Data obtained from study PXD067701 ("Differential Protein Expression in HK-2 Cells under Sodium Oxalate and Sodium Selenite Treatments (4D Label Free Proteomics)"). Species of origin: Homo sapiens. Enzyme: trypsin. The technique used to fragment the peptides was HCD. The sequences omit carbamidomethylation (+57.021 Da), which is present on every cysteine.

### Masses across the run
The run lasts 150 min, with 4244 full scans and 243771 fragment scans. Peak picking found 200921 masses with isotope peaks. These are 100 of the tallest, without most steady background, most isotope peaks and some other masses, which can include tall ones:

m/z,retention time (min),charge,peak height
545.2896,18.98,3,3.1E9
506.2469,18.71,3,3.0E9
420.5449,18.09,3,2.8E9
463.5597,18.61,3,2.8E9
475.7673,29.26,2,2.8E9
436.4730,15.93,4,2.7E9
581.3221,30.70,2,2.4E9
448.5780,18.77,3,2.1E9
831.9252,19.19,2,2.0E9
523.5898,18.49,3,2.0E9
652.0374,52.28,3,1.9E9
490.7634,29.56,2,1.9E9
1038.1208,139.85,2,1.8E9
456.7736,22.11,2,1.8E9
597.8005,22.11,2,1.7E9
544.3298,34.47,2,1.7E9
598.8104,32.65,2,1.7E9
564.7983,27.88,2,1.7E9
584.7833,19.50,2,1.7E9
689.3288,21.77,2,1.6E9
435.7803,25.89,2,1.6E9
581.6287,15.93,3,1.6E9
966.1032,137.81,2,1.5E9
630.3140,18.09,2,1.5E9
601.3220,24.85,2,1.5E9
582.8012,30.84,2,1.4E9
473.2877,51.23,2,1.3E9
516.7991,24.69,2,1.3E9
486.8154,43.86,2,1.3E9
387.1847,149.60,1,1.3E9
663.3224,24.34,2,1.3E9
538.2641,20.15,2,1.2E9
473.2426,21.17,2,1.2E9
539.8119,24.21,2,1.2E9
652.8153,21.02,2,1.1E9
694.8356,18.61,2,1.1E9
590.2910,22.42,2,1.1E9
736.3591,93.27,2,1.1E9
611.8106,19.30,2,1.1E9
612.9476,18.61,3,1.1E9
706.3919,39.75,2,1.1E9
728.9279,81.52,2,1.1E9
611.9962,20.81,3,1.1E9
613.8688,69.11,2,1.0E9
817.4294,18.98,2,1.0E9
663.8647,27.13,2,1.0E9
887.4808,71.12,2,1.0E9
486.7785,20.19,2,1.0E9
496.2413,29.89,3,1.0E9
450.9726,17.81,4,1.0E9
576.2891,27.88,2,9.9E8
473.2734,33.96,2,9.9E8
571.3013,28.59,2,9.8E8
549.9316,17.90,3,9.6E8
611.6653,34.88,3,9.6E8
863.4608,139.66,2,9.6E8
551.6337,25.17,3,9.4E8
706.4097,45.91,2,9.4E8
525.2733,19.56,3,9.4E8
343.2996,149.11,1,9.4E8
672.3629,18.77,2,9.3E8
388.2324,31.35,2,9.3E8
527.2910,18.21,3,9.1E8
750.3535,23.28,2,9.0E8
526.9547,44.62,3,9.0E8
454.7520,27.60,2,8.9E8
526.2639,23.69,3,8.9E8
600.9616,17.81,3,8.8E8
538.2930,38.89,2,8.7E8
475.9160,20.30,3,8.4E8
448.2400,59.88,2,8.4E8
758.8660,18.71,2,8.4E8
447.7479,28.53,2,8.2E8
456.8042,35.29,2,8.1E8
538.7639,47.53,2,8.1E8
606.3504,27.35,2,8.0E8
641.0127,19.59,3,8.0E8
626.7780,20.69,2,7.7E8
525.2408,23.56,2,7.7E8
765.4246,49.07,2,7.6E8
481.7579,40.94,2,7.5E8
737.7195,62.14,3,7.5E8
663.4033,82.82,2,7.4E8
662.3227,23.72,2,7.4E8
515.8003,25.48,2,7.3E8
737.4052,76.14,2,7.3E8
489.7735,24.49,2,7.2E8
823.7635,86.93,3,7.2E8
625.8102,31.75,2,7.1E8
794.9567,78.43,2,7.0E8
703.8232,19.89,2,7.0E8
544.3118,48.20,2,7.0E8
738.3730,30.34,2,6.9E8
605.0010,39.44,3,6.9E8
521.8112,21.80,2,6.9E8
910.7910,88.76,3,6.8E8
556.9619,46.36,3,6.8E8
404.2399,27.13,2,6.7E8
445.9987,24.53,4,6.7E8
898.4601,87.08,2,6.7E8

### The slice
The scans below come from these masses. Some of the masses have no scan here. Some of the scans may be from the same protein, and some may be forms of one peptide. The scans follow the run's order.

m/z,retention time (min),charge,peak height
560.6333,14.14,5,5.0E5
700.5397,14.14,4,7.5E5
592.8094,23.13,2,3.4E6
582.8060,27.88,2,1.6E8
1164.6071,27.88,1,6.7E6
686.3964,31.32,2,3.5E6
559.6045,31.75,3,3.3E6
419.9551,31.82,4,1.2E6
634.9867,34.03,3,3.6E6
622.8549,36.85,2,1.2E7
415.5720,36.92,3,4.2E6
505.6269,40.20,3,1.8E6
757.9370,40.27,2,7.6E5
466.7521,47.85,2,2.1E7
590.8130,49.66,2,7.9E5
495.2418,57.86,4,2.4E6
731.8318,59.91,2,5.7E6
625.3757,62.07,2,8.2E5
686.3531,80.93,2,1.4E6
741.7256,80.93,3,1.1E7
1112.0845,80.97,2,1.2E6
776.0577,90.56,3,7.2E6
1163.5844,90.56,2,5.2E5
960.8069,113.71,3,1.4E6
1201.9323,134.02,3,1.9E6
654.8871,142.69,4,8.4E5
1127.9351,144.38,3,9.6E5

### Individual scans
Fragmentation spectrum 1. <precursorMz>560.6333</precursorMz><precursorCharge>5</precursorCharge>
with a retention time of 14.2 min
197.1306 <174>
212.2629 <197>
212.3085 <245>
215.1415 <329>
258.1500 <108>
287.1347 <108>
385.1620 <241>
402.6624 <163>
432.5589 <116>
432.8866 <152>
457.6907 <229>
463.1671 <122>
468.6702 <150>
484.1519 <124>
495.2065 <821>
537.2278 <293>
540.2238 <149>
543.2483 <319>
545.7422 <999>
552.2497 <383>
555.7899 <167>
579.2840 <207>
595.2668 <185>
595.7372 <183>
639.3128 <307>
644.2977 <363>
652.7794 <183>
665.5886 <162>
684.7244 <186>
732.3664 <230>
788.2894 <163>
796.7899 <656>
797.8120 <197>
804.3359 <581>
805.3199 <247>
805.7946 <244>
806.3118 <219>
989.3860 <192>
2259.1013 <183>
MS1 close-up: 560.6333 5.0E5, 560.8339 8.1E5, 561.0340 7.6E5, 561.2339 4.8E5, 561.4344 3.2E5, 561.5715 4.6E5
Peptide call: ELCSCHPHGQCEDVTGQCTCHAR
Match probability: 0.90
From: Scavenger receptor class F member 2 (SCARF2, Q96GP6)
Peak annotations: [(543.2483, "y4"), (644.2977, "y5 +T"), (804.3359, "y6 +C"), (402.6624, "y6^2"), (495.2065, "y8^2 +GQ"), (595.2668, "y10^2 +VT"), (652.7794, "y11^2 +D"), (805.7946, "b13^2"), (806.3118, "b20^3"), (457.6907, "y7-18^2"), (796.7899, "b13-18^2"), (215.1415, "a2"), (287.1347, "internal TGQ")]

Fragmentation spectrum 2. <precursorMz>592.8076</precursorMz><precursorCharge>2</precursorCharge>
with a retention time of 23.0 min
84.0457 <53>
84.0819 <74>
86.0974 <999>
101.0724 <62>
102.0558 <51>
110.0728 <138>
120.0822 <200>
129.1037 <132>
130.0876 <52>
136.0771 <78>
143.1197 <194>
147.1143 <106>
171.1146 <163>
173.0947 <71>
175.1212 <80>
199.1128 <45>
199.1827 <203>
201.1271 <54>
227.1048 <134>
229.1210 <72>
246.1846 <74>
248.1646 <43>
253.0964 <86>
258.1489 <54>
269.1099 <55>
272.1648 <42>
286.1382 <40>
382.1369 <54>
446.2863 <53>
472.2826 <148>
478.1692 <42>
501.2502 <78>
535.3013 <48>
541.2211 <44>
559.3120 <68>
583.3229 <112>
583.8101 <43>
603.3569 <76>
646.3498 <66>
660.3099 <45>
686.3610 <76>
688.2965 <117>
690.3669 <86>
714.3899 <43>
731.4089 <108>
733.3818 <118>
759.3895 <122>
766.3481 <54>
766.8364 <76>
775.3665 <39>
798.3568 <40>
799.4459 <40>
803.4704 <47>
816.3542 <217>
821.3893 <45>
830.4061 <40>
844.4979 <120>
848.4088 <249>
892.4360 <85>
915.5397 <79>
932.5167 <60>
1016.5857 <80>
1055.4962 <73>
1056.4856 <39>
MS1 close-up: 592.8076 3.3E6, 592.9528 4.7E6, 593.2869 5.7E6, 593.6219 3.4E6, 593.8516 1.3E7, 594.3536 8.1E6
Peptide call: DHELSLSEVR
Match probability: 0.65
Could also be: something else [0.35]
From: DnaJ homolog subfamily C member 3 (DNAJC3, Q13217), if the peptide is right
Peak annotations: [(175.1212, "y1 +R"), (603.3569, "y5"), (803.4704, "y7 +LS"), (932.5167, "y8 +E"), (535.3013, "y9^2 +H"), (253.0964, "b2 +DH"), (382.1369, "b3 +E"), (583.8101, "prec-18^2"), (84.0457, "immonium E-18"), (86.0974, "immonium L/I"), (102.0558, "immonium E"), (110.0728, "immonium H")]

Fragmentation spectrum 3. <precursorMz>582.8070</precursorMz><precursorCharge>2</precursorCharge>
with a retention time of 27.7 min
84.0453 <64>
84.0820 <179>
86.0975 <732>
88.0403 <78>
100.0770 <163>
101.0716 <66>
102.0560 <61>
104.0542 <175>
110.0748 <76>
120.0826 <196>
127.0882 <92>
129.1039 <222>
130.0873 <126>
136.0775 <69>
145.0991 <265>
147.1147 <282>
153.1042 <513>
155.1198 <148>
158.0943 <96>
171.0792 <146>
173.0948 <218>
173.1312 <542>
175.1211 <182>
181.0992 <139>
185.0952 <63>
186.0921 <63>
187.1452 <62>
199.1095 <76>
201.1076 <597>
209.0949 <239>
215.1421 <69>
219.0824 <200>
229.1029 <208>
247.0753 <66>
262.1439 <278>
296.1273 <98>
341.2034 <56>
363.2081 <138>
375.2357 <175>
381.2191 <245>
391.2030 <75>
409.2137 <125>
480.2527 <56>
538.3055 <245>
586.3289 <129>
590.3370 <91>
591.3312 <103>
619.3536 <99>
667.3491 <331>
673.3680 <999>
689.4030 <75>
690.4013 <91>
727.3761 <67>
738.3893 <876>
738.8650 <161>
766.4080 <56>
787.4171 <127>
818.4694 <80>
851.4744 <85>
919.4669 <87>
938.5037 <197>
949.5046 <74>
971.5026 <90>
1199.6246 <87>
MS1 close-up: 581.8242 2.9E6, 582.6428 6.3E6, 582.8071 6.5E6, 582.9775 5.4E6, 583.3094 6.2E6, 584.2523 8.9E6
Peptide call: EPSIAEYTVR
Match probability: 0.99
From: DnaJ homolog subfamily C member 3 (DNAJC3, Q13217)
Peak annotations: [(175.1211, "y1 +R"), (375.2357, "y3 +TV"), (538.3055, "y4 +Y"), (667.3491, "y5 +E"), (738.3893, "y6 +A"), (851.4744, "y7 +I"), (938.5037, "y8 +S"), (158.0943, "y1-17"), (209.0949, "b2-18"), (296.1273, "b3-18"), (409.2137, "b4-18"), (480.2527, "b5-18"), (102.0560, "a1"), (199.1095, "a2"), (84.0453, "immonium E-18"), (86.0975, "immonium L/I"), (136.0775, "immonium Y")]

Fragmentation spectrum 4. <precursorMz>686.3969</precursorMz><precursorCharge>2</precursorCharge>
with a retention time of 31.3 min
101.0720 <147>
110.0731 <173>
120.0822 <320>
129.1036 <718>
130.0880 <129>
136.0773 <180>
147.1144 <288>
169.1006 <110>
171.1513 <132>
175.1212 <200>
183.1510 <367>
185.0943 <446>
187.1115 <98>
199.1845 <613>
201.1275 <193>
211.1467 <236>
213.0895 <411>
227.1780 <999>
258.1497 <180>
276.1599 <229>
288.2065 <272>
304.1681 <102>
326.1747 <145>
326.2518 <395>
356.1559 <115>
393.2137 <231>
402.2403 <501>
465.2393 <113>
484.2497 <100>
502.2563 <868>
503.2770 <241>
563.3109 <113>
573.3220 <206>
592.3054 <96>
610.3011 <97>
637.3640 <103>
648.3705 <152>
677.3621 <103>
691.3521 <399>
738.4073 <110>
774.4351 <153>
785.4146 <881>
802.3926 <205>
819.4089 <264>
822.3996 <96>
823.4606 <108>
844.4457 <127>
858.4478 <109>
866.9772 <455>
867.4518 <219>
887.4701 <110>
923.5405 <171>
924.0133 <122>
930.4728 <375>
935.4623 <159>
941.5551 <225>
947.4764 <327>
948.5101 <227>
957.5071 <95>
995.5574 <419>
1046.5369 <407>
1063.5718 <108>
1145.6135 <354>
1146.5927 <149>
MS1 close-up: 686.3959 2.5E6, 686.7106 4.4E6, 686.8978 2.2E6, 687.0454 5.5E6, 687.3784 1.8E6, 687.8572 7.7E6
Peptide call: LIVVQQGMTPSAK
Match probability: 0.99
From: DNA-directed RNA polymerases I, II, and III subunit RPABC1 (POLR2E, P19388)
Peak annotations: [(147.1144, "y1 +K"), (402.2403, "y4 +PSA"), (691.3521, "y7 +GMT"), (819.4089, "y8 +Q"), (947.4764, "y9 +Q"), (1046.5369, "y10 +V"), (1145.6135, "y11 +V"), (227.1780, "b2 +LI"), (326.2518, "b3 +V"), (129.1036, "y1-18"), (130.0880, "y1-17"), (201.1275, "y2-17"), (802.3926, "y8-17"), (465.2393, "y9-18^2"), (199.1845, "a2"), (101.0720, "immonium Q")]

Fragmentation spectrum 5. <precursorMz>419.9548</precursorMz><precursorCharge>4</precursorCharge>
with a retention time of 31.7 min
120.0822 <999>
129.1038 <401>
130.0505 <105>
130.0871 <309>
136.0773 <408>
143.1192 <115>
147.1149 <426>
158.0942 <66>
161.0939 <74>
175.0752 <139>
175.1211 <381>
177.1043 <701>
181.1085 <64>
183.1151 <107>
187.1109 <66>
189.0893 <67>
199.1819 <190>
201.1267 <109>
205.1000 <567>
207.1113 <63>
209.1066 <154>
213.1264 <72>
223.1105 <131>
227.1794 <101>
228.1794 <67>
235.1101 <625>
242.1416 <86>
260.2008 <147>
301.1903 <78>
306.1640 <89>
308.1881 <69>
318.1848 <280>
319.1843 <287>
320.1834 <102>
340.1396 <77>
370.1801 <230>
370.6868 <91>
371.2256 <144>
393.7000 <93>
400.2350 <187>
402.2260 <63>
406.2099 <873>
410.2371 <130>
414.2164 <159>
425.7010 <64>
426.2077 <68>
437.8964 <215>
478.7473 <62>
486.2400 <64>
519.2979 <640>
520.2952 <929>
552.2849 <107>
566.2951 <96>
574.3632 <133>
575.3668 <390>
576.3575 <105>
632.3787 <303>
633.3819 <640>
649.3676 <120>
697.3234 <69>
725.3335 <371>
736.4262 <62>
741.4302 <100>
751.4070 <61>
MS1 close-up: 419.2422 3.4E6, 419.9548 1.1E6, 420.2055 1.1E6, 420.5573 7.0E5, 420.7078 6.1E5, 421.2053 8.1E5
Peptide call: DSYAHFGIHEEMLK
Match probability: 0.90
From: Protein arginine N-methyltransferase 1 (PRMT1, Q99873) (or a close relative)
Peak annotations: [(147.1149, "y1 +K"), (260.2008, "y2 +L"), (520.2952, "y4 +EM"), (393.7000, "y6^2 +HE"), (478.7473, "y8^2 +GI"), (552.2849, "y9^2 +F"), (414.2164, "y10^3 +H"), (437.8964, "y11^3 +A"), (129.1038, "y1-18"), (130.0871, "y1-17"), (175.0752, "a2"), (318.1848, "internal FGI"), (120.0822, "immonium F"), (136.0773, "immonium Y")]

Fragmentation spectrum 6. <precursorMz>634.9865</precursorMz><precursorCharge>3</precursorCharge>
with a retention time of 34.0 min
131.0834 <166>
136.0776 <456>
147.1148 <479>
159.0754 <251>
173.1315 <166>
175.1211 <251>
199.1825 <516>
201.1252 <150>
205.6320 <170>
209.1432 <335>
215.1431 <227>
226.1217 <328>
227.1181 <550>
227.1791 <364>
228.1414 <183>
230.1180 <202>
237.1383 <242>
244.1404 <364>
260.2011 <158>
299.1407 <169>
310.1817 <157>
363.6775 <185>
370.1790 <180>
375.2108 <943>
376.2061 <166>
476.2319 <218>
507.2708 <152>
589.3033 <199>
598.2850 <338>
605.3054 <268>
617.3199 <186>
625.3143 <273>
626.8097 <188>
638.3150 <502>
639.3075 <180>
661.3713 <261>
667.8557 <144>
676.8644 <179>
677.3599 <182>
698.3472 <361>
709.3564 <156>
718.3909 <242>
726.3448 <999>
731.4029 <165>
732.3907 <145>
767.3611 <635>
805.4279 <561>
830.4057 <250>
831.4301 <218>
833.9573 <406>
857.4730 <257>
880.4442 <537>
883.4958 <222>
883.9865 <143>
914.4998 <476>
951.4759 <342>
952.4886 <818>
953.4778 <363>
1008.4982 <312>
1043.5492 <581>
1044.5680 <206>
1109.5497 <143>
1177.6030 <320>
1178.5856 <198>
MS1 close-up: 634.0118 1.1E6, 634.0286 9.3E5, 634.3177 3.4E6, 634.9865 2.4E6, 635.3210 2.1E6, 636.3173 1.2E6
Peptide call: SRPPCQPQFSLTEPMK
Match probability: 0.99
From: BRISC and BRCA1-A complex member 1 (BABAM1, Q9NWV8)
Peak annotations: [(147.1148, "y1 +K"), (375.2108, "y3 +PM"), (605.3054, "y5 +TE"), (718.3909, "y6 +L"), (805.4279, "y7 +S"), (952.4886, "y8 +F"), (1177.6030, "y10 +PQ"), (589.3033, "y10^2"), (830.4057, "y14^2"), (244.1404, "b2 +SR"), (598.2850, "b5 +PPC"), (726.3448, "b6 +Q"), (363.6775, "b6^2"), (476.2319, "b8^2 +PQ"), (227.1181, "b2-17"), (698.3472, "a6")]

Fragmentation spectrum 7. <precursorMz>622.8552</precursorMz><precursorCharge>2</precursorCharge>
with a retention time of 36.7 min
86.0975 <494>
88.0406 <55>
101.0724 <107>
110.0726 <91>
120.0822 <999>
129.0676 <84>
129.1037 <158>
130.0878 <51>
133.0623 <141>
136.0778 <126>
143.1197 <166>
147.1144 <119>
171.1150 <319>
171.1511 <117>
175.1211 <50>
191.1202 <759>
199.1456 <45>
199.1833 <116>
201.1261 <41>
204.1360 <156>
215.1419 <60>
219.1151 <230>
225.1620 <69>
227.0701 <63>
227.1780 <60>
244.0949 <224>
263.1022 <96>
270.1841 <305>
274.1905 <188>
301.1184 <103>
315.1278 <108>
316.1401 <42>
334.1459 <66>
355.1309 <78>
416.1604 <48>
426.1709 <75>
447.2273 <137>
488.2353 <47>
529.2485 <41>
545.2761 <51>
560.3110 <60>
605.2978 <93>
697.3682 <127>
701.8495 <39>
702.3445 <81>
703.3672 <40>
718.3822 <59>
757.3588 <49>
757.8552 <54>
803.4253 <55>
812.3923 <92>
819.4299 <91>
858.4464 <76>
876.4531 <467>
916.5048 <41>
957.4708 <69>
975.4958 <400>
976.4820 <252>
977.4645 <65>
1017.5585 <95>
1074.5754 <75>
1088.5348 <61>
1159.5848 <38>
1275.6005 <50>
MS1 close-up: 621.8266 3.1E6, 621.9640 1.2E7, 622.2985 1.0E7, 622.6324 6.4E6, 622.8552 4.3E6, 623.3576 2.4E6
Peptide call: AVVVGTITDDVR
Match probability: 0.99
From: Large ribosomal subunit protein eL18 (RPL18, Q07020)
Peak annotations: [(175.1211, "y1 +R"), (274.1905, "y2 +V"), (605.2978, "y5 +TDD"), (718.3822, "y6 +I"), (819.4299, "y7 +T"), (876.4531, "y8 +G"), (171.1150, "b2 +AV"), (270.1841, "b3 +V"), (858.4464, "y8-18"), (143.1197, "a2"), (86.0975, "immonium L/I"), (88.0406, "immonium D")]

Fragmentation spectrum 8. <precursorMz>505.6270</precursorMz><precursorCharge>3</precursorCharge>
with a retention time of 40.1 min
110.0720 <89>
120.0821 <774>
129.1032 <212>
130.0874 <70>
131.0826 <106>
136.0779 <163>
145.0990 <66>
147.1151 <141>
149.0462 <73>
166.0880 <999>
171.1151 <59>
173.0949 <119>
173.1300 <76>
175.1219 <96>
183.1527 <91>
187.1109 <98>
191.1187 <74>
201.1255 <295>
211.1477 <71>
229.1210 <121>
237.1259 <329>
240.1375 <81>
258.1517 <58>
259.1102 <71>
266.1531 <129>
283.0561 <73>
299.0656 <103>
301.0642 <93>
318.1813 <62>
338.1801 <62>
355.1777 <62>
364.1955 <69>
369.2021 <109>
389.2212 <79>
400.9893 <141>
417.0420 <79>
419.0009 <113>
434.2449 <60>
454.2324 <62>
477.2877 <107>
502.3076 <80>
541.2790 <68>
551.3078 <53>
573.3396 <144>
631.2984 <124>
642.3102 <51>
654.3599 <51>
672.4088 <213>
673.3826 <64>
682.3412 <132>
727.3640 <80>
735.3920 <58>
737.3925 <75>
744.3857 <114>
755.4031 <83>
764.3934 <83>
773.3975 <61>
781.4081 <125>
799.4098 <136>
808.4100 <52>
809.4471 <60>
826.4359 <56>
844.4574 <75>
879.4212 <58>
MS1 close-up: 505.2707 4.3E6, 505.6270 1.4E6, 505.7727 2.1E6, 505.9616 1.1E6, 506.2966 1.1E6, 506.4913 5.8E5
Peptide call: QHGPPNIVVAIAGNK
Match probability: 0.99
From: Ras-related protein Rab-22A (RAB22A, Q9UL26)
Peak annotations: [(147.1151, "y1 +K"), (131.0826, "y2^2 +N"), (318.1813, "y3 +G"), (389.2212, "y4 +A"), (502.3076, "y5 +I"), (573.3396, "y6 +A"), (672.4088, "y7 +V"), (631.2984, "b6"), (744.3857, "b7 +I"), (129.1032, "y1-18"), (130.0874, "y1-17"), (727.3640, "b7-17"), (826.4359, "b8-17"), (110.0720, "immonium H")]

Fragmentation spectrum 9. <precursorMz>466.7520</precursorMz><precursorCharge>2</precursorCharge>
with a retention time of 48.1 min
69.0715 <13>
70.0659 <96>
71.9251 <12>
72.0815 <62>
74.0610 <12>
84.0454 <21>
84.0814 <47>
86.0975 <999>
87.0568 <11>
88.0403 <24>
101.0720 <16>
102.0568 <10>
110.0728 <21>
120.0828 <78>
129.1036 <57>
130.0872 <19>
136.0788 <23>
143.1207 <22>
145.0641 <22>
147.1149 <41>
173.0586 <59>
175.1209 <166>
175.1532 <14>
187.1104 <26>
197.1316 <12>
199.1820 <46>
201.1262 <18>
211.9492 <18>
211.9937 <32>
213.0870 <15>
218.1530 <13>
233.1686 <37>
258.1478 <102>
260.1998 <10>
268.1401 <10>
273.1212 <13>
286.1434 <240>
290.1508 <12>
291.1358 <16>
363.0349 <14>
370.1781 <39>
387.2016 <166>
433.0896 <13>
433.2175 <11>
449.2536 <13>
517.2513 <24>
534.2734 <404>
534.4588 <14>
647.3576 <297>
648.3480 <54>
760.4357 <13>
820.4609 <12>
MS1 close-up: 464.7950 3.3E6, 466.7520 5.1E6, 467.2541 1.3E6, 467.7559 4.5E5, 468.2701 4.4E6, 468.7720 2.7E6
Peptide call: DGLIFPDR
Match probability: 0.99
From: Protein arginine N-methyltransferase 1 (PRMT1, Q99873)
Peak annotations: [(175.1209, "y1 +R"), (290.1508, "y2 +D"), (387.2016, "y3 +P"), (534.2734, "y4 +F"), (647.3576, "y5 +I"), (760.4357, "y6 +L"), (173.0586, "b2 +DG"), (286.1434, "b3 +L"), (273.1212, "y2-17"), (370.1781, "y3-17"), (517.2513, "y4-17"), (88.0403, "a1"), (145.0641, "a2"), (258.1478, "a3"), (70.0659, "immonium P"), (86.0975, "immonium L/I"), (120.0828, "immonium F")]

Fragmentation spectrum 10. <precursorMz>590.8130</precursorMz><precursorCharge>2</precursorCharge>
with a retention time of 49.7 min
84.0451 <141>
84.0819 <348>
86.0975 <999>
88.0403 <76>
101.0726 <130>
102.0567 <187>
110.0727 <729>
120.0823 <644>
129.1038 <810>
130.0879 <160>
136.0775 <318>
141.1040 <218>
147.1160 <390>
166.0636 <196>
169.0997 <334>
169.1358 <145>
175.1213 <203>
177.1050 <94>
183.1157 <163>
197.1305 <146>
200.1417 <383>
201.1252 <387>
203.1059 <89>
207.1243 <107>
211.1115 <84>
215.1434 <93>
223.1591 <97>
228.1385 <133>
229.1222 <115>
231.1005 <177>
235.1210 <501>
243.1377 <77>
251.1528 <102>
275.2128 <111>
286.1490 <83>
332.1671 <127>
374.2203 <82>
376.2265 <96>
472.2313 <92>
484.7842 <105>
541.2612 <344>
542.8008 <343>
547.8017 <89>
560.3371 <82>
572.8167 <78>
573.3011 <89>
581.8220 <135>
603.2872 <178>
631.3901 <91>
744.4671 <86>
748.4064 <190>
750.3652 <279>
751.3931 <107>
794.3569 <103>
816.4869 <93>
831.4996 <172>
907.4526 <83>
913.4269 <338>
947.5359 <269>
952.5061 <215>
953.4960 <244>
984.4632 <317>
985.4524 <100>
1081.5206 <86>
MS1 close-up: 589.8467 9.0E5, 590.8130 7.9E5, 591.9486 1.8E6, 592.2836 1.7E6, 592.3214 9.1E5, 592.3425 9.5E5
Peptide call: EVGFGMAIAASK
Match probability: 0.70
Could also be: something else [0.30]
From: Guanidinoacetate N-methyltransferase (GAMT, Q14353), if the peptide is right
Peak annotations: [(147.1160, "y1 +K"), (376.2265, "y4 +AAS"), (560.3371, "y6 +AI"), (748.4064, "y8 +GM"), (952.5061, "y10 +GF"), (229.1222, "b2 +EV"), (286.1490, "b3 +G"), (129.1038, "y1-18"), (130.0879, "y1-17"), (211.1115, "b2-18"), (472.2313, "b5-18"), (102.0567, "a1"), (201.1252, "a2"), (84.0451, "immonium E-18"), (84.0819, "immonium K-17"), (86.0975, "immonium L/I"), (120.0823, "immonium F")]

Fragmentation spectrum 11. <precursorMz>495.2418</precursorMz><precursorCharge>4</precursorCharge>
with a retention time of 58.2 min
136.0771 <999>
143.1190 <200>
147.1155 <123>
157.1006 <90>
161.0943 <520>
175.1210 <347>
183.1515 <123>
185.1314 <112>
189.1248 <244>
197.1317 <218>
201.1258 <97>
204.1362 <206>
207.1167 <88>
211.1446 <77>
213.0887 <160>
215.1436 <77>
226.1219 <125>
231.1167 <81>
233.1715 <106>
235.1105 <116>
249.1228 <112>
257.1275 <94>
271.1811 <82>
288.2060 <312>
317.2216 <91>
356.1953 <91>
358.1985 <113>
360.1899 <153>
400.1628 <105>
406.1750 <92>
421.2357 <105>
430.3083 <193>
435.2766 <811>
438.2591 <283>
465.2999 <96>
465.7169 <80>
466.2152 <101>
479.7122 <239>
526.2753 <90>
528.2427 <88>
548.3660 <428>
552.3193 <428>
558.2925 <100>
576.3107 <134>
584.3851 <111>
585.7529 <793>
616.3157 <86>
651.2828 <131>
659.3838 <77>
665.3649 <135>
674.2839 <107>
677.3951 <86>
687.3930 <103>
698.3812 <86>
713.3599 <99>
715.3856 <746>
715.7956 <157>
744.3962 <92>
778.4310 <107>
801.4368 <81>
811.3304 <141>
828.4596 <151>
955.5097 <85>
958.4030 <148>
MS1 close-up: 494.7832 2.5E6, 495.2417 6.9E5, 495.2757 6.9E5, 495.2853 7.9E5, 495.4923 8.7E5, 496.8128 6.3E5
Peptide call: DFHHHHFPDMEIFLR
Match probability: 0.99
From: Carboxypeptidase D (CPD, O75976)
Peak annotations: [(175.1210, "y1 +R"), (288.2060, "y2 +L"), (435.2766, "y3 +F"), (548.3660, "y4 +I"), (677.3951, "y5 +E"), (400.1628, "b3 +DFH"), (674.2839, "b5 +HH"), (811.3304, "b6 +H"), (406.1750, "b6^2"), (958.4030, "b7 +F"), (479.7122, "b7^2"), (528.2427, "b8^2 +P"), (585.7529, "b9^2 +D"), (651.2828, "b10^2 +M"), (715.7956, "b11^2 +E"), (271.1811, "y2-17"), (659.3838, "y5-18"), (235.1105, "a2")]

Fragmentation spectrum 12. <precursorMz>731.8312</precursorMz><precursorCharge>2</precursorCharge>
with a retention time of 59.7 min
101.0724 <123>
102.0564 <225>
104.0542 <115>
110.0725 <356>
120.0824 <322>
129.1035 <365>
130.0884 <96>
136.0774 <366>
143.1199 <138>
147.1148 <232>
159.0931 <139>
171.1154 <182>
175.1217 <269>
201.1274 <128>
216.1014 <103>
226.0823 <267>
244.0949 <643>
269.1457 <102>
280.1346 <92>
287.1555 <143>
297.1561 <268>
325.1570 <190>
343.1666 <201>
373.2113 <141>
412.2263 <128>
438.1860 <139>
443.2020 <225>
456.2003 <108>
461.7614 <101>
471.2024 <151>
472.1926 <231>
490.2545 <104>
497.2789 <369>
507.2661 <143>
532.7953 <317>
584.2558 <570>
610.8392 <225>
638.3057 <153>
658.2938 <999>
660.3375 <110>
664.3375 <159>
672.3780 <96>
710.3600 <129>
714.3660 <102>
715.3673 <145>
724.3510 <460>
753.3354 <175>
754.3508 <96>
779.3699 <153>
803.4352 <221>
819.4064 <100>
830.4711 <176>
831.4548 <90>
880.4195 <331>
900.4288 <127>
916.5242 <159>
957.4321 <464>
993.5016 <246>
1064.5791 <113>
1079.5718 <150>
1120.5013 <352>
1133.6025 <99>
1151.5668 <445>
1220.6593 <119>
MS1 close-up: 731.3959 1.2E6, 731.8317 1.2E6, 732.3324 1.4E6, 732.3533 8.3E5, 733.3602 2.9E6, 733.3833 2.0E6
Peptide call: ENVYGFDMSCIK
Match probability: 0.99
From: Protein arginine N-methyltransferase 1 (PRMT1, Q99873)
Peak annotations: [(147.1148, "y1 +K"), (507.2661, "y4 +SCI"), (638.3057, "y5 +M"), (753.3354, "y6 +D"), (957.4321, "y8 +GF"), (1120.5013, "y9 +Y"), (244.0949, "b2 +EN"), (343.1666, "b3 +V"), (129.1035, "y1-18"), (130.0884, "y1-17"), (658.2938, "y11-18^2"), (226.0823, "b2-18"), (325.1570, "b3-18"), (102.0564, "a1"), (216.1014, "a2"), (104.0542, "immonium M"), (120.0824, "immonium F"), (136.0774, "immonium Y")]

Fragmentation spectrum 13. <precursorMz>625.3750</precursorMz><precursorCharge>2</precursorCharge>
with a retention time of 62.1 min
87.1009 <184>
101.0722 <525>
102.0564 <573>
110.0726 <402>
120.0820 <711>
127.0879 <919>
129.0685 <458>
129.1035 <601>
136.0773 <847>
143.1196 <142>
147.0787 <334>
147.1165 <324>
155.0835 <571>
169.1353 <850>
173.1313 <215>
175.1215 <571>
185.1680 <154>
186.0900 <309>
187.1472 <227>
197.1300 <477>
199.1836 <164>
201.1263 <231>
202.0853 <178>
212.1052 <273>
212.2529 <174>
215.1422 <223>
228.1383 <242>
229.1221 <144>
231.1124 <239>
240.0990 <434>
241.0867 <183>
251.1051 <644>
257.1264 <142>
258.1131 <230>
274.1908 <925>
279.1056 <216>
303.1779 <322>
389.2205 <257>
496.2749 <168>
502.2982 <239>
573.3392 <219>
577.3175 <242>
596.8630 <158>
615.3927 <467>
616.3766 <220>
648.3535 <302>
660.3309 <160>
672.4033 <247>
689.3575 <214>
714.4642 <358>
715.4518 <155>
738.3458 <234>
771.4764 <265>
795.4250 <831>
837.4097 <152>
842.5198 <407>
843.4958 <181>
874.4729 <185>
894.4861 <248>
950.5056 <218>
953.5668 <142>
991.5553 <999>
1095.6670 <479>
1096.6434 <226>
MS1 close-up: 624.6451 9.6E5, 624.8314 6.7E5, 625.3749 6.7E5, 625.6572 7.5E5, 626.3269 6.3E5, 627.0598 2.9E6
Compared with scan 8, the neutral mass is about 265.12 Da lighter. Recurring here: that scan's y1, y4, y5, y6 and y7.
Peptide call: GPPNIVVAIAGNK
Match probability: 0.95
From: Ras-related protein Rab-22A (RAB22A, Q9UL26)
Peak annotations: [(147.1165, "y1 +K"), (389.2205, "y4 +AGN"), (502.2982, "y5 +I"), (573.3392, "y6 +A"), (672.4033, "y7 +V"), (771.4764, "y8 +V"), (1095.6670, "y11 +PNI"), (596.8630, "y12^2 +P"), (155.0835, "b2 +GP"), (129.1035, "y1-18"), (843.4958, "b9-18"), (127.0879, "a2"), (616.3766, "prec-18^2")]

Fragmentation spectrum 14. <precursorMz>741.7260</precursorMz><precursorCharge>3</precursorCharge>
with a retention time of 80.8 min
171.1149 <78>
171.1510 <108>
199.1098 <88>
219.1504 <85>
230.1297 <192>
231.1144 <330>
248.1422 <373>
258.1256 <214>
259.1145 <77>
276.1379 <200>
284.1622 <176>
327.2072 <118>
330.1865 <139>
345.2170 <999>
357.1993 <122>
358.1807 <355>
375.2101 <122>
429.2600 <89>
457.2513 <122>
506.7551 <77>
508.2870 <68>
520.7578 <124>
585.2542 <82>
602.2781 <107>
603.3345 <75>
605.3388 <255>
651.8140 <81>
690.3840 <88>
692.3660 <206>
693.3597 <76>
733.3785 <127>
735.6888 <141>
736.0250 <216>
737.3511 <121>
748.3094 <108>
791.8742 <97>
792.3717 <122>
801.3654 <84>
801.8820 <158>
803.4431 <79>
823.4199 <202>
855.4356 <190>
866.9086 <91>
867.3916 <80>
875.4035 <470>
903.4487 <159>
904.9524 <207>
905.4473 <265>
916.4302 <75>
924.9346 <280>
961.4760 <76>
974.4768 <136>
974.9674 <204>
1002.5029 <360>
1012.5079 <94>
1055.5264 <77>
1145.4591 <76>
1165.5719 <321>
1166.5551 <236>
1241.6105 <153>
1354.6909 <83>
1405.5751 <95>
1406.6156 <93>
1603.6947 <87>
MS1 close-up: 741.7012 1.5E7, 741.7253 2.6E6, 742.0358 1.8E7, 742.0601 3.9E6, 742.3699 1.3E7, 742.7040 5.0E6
Peptide call: ISTLYYQLGDHELSLSEVR
Match probability: 0.90
From: DnaJ homolog subfamily C member 3 (DNAJC3, Q13217)
Peak annotations: [(603.3345, "y5"), (690.3840, "y6 +S"), (1241.6105, "y11"), (1354.6909, "y12 +L"), (823.4199, "y14^2 +YQ"), (904.9524, "y15^2 +Y"), (961.4760, "y16^2 +L"), (1055.5264, "y18^2 +ST"), (733.3785, "y13-17^2"), (284.1622, "b3-18"), (801.8820, "b14-18^2"), (736.0250, "prec-17^3"), (905.4473, "y15^2 M+1")]

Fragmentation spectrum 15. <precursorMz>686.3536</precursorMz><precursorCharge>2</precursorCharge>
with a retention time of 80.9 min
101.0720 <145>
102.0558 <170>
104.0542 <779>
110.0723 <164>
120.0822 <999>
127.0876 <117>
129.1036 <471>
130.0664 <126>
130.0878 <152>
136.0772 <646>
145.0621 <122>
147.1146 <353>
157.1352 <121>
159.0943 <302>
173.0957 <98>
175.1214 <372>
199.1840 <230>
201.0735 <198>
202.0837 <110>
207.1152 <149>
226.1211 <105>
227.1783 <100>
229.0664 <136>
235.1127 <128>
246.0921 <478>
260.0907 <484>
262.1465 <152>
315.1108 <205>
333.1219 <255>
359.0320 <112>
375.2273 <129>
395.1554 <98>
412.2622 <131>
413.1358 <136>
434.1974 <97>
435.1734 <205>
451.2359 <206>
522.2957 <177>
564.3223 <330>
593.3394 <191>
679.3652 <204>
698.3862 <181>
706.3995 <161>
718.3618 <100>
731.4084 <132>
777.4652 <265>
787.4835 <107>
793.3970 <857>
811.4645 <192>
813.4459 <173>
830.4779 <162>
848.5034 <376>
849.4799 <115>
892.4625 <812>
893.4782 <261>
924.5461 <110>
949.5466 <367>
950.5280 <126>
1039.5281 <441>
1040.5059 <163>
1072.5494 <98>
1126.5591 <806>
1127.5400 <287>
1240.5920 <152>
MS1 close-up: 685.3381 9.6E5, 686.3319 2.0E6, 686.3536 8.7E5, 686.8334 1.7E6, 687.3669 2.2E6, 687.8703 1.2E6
Peptide call: SGDYTAAIAFLDK
Match probability: 0.99
From: DnaJ homolog subfamily C member 3 (DNAJC3, Q13217)
Peak annotations: [(147.1146, "y1 +K"), (262.1465, "y2 +D"), (375.2273, "y3 +L"), (522.2957, "y4 +F"), (593.3394, "y5 +A"), (777.4652, "y7 +AI"), (848.5034, "y8 +A"), (949.5466, "y9 +T"), (145.0621, "b2 +SG"), (260.0907, "b3 +D"), (129.1036, "y1-18"), (130.0878, "y1-17"), (830.4779, "y8-18"), (120.0822, "immonium F"), (136.0772, "immonium Y")]

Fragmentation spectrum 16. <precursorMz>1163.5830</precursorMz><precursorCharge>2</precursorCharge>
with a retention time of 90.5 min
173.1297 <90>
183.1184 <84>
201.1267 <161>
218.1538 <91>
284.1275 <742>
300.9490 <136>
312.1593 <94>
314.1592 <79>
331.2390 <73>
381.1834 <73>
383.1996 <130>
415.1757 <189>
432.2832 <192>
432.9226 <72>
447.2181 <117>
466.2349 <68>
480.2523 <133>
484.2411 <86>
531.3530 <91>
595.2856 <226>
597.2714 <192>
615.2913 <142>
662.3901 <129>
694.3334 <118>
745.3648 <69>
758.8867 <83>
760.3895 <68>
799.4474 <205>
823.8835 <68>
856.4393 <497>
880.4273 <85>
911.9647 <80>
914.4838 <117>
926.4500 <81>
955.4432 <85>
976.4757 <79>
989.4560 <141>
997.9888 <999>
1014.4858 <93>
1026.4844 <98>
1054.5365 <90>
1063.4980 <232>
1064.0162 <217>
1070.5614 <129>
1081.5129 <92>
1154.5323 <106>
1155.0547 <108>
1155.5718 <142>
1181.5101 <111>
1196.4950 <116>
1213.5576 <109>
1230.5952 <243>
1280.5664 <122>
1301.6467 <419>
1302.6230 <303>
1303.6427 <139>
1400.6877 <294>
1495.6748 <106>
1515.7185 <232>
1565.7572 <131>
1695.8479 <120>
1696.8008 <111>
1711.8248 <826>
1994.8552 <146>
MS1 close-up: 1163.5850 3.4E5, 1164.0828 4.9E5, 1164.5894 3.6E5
Peptide call: VTMPGEPVDVACGVDHMVTLAK
Match probability: 0.99
From: RCC1-like G exchanging factor-like protein (RCC1L, Q96I51)
Peak annotations: [(218.1538, "y2 +AK"), (331.2390, "y3 +L"), (432.2832, "y4 +T"), (531.3530, "y5 +V"), (662.3901, "y6 +M"), (799.4474, "y7 +H"), (914.4838, "y8 +D"), (1070.5614, "y10 +GV"), (1230.5952, "y11 +C"), (1301.6467, "y12 +A"), (1400.6877, "y13 +V"), (1515.7185, "y14 +D"), (1711.8248, "y16 +PV"), (856.4393, "y16^2"), (997.9888, "y19^2 +PGE"), (1063.4980, "y20^2 +M"), (201.1267, "b2 +VT"), (615.2913, "b6"), (1213.5576, "y11-17"), (314.1592, "b3-18"), (597.2714, "b6-18"), (694.3334, "b7-18"), (823.8835, "b16-18^2"), (989.4560, "b19-18^2"), (1081.5129, "b21-18^2"), (173.1297, "a2"), (1155.0547, "prec-17^2"), (284.1275, "internal PGE")]

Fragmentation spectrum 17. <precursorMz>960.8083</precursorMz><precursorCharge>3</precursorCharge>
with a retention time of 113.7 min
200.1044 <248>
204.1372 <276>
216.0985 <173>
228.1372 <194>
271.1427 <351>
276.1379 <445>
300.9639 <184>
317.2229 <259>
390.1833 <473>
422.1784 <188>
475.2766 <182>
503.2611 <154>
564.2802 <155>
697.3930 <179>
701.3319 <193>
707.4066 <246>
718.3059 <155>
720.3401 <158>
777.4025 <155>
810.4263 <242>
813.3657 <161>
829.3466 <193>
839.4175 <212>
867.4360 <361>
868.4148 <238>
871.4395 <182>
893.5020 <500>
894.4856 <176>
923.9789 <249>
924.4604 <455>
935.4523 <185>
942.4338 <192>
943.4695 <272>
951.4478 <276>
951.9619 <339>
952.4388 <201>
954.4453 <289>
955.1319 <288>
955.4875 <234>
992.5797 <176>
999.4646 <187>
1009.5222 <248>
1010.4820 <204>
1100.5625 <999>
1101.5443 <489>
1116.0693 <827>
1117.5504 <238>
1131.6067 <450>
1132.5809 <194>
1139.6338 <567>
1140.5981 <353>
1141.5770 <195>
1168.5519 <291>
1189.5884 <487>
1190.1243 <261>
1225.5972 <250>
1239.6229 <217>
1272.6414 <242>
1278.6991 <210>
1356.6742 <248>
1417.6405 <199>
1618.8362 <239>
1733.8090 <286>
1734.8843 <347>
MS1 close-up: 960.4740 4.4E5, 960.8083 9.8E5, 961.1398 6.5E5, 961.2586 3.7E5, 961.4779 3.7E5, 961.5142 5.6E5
Peptide call: QAACGGTGCAVLN[Deamidated]GEGHVFVWGYGILGK as its M+1 isotope
Match probability: 0.90
From: RCC1-like G exchanging factor-like protein (RCC1L, Q96I51)
Peak annotations: [(204.1372, "y2 +GK"), (317.2229, "y3 +L"), (707.4066, "y7"), (893.5020, "y8 +W"), (992.5797, "y9 +V"), (1139.6338, "y10 +F"), (1618.8362, "y15"), (867.4360, "y16^2 +N[Deamidated]"), (923.9789, "y17^2 +L"), (1117.5504, "y21^2"), (200.1044, "b2 +QA"), (271.1427, "b3 +A"), (954.4453, "prec-18^3"), (216.0985, "internal GGT")]

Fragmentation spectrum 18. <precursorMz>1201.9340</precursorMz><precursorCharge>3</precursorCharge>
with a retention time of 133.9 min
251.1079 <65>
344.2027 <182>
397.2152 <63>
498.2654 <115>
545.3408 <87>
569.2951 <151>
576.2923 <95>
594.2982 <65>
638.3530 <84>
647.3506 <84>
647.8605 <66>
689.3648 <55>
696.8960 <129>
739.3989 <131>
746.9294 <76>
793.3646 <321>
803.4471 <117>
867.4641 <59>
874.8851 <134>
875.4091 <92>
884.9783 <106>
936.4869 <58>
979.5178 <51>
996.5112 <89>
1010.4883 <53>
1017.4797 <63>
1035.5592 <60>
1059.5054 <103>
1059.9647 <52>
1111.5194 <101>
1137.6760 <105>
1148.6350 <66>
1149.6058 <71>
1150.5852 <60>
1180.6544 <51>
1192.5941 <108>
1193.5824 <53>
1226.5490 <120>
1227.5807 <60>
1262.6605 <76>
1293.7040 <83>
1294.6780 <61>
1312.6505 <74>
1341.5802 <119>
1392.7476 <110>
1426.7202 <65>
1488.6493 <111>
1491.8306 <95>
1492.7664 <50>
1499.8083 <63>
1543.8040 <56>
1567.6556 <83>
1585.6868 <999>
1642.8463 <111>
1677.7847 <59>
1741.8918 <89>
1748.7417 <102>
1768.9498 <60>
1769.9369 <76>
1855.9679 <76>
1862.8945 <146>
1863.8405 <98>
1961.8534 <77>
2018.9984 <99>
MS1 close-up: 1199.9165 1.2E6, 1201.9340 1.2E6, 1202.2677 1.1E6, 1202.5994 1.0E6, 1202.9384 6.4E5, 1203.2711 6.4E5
Peptide call: SYPFVLSANLHGGSLVVNYPFDDDEQGLATYSK
Match probability: 0.90
From: Carboxypeptidase D (CPD, O75976)
Peak annotations: [(397.2152, "y3 +YSK"), (498.2654, "y4 +T"), (569.2951, "y5 +A"), (739.3989, "y7 +GL"), (867.4641, "y8 +Q"), (996.5112, "y9 +E"), (1111.5194, "y10 +D"), (1226.5490, "y11 +D"), (1341.5802, "y12 +D"), (1488.6493, "y13 +F"), (1585.6868, "y14 +P"), (793.3646, "y14^2"), (1748.7417, "y15 +Y"), (874.8851, "y15^2"), (1961.8534, "y17 +VN"), (594.2982, "b5"), (1543.8040, "b15"), (1642.8463, "b16 +V"), (1855.9679, "b18 +VN"), (2018.9984, "b19 +Y"), (576.2923, "b5-18"), (689.3648, "b6-18")]

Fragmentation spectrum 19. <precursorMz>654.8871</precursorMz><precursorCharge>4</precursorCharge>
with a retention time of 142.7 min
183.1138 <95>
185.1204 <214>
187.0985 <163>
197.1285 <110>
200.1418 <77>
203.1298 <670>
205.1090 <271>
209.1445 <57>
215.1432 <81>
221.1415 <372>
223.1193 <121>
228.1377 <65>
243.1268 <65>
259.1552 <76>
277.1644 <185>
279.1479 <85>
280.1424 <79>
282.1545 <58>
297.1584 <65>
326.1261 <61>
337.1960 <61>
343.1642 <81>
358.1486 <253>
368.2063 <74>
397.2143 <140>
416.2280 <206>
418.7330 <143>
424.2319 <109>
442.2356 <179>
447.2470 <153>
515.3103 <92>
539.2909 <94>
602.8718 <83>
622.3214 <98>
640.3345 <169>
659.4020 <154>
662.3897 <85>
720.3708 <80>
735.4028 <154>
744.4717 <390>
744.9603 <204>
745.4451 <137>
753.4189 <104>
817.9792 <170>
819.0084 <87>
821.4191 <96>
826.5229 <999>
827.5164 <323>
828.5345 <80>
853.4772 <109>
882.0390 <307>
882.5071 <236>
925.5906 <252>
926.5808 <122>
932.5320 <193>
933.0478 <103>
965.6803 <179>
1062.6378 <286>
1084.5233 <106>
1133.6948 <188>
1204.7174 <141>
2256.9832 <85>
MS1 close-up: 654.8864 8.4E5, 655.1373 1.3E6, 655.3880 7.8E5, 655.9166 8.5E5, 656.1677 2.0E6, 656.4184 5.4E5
Peptide call: QVDVPTLTGAFGILAAHVPTLQVLR
Match probability: 0.99
From: ATP synthase F(1) complex subunit delta, mitochondrial (ATP5F1D, P30049)
Peak annotations: [(826.5229, "y7"), (925.5906, "y8 +V"), (1062.6378, "y9 +H"), (1133.6948, "y10 +A"), (1204.7174, "y11 +A"), (602.8718, "y11^2"), (659.4020, "y12^2 +L"), (744.4717, "y14^2 +GI"), (817.9792, "y15^2 +F"), (882.0390, "y17^2 +GA"), (932.5320, "y18^2 +T"), (228.1377, "b2 +QV"), (343.1642, "b3 +D"), (442.2356, "b4 +V"), (539.2909, "b5 +P"), (640.3345, "b6 +T"), (753.4189, "b7 +L"), (622.3214, "b6-18"), (735.4028, "b7-18"), (200.1418, "a2"), (280.1424, "internal AAH")]

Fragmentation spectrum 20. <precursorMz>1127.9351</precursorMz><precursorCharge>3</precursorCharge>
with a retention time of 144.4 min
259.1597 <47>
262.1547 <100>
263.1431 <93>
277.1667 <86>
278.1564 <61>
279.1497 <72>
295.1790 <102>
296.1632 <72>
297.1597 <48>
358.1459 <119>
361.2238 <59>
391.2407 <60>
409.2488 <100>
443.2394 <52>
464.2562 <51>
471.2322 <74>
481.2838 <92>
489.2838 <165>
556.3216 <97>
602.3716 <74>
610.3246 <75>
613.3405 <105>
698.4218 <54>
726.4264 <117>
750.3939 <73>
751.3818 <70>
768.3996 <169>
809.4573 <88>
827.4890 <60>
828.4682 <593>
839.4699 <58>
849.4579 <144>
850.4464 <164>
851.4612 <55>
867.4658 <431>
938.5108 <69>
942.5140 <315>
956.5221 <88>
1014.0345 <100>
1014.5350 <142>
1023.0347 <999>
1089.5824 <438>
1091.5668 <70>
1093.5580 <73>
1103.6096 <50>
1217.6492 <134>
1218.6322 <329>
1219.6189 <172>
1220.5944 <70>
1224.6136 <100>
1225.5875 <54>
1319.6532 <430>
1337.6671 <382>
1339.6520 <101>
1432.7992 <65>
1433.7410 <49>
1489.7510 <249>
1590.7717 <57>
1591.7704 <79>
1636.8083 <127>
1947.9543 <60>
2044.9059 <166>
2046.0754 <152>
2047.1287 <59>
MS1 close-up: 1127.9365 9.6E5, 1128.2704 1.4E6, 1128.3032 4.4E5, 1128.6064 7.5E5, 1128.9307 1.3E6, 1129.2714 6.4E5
Peptide call: GPNLVESAVPEMIPPTLFGLTEFNPEIQVSR
Match probability: 0.99
From: RCC1-like G exchanging factor-like protein (RCC1L, Q96I51)
Peak annotations: [(262.1547, "y2 +SR"), (361.2238, "y3 +V"), (489.2838, "y4 +Q"), (602.3716, "y5 +I"), (828.4682, "y7 +PE"), (942.5140, "y8 +N"), (1089.5824, "y9 +F"), (1218.6322, "y10 +E"), (1319.6532, "y11 +T"), (1489.7510, "y13 +GL"), (1023.0347, "y18^2"), (481.2838, "b5"), (610.3246, "b6 +E"), (768.3996, "b8 +SA"), (867.4658, "b9 +V"), (1093.5580, "b11 +PE"), (1224.6136, "b12 +M"), (1337.6671, "b13 +I"), (1014.0345, "y18-18^2"), (1014.5350, "y18-17^2"), (464.2562, "b5-17"), (750.3939, "b8-18"), (751.3818, "b8-17"), (849.4579, "b9-18"), (850.4464, "b9-17"), (2046.0754, "b20-17"), (839.4699, "a9"), (296.1632, "internal PPT"), (358.1459, "internal PEM"), (409.2488, "internal IPPT"), (471.2322, "internal PEMI"), (556.3216, "internal PPTLF"), (613.3405, "internal PPTLFG")]

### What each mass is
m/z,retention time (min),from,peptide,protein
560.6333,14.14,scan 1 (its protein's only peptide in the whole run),ELCSCHPHGQCEDVTGQCTCHAR,SCARF2 (rests on one peptide)
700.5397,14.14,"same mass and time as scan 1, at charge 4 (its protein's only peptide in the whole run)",ELCSCHPHGQCEDVTGQCTCHAR,SCARF2 (rests on one peptide)
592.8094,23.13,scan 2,DHELSLSEVR (uncertain),"DNAJC3, if the peptide is right"
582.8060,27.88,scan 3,EPSIAEYTVR,DNAJC3
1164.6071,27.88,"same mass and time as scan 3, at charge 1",EPSIAEYTVR,DNAJC3
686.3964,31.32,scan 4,LIVVQQGMTPSAK,POLR2E
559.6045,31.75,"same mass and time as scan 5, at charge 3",DSYAHFGIHEEMLK,PRMT1 (or a close relative)
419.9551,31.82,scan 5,DSYAHFGIHEEMLK,PRMT1 (or a close relative)
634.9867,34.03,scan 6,SRPPCQPQFSLTEPMK,BABAM1
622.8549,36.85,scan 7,AVVVGTITDDVR,RPL18
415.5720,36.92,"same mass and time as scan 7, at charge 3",AVVVGTITDDVR,RPL18
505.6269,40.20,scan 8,QHGPPNIVVAIAGNK,RAB22A
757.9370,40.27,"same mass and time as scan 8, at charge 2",QHGPPNIVVAIAGNK,RAB22A
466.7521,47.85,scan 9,DGLIFPDR,PRMT1
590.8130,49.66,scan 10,EVGFGMAIAASK (uncertain),"GAMT, if the peptide is right"
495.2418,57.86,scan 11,DFHHHHFPDMEIFLR,CPD
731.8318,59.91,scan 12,ENVYGFDMSCIK,PRMT1
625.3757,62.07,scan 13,GPPNIVVAIAGNK,RAB22A
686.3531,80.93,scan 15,SGDYTAAIAFLDK,DNAJC3
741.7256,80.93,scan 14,ISTLYYQLGDHELSLSEVR,DNAJC3
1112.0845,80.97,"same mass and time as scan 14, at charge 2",ISTLYYQLGDHELSLSEVR,DNAJC3
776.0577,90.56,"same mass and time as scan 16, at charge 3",VTMPGEPVDVACGVDHMVTLAK,RCC1L
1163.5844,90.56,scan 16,VTMPGEPVDVACGVDHMVTLAK,RCC1L
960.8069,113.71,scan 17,QAACGGTGCAVLN[Deamidated]GEGHVFVWGYGILGK as its M+1 isotope,RCC1L
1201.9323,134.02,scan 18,SYPFVLSANLHGGSLVVNYPFDDDEQGLATYSK,CPD
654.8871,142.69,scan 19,QVDVPTLTGAFGILAAHVPTLQVLR,ATP5F1D
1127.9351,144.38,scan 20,GPNLVESAVPEMIPPTLFGLTEFNPEIQVSR,RCC1L

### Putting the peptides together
- Scans 3, 14 and 15: 3 peptides of DnaJ homolog subfamily C member 3 (DNAJC3, Q13217). These scans cover residues 167-179, 228-246 and 298-307 of its 504 residues. Scan 2 may belong here too.
- Scans 5, 9 and 12: 3 peptides of Protein arginine N-methyltransferase 1 (PRMT1, Q99873). These scans cover residues 55-68, 188-195 and 217-228 of its 371 residues. 1 of the peptides could also come from a close relative.
- Scans 8 and 13: 2 peptides of Ras-related protein Rab-22A (RAB22A, Q9UL26). These scans cover residues 105-119 of its 194 residues.
- Scans 11 and 18: 2 peptides of Carboxypeptidase D (CPD, O75976). These scans cover residues 500-514 and 661-693 of its 1380 residues.
- Scans 16, 17 and 20: 3 peptides of RCC1-like G exchanging factor-like protein (RCC1L, Q96I51). These scans cover residues 340-398 and 440-461 of its 464 residues.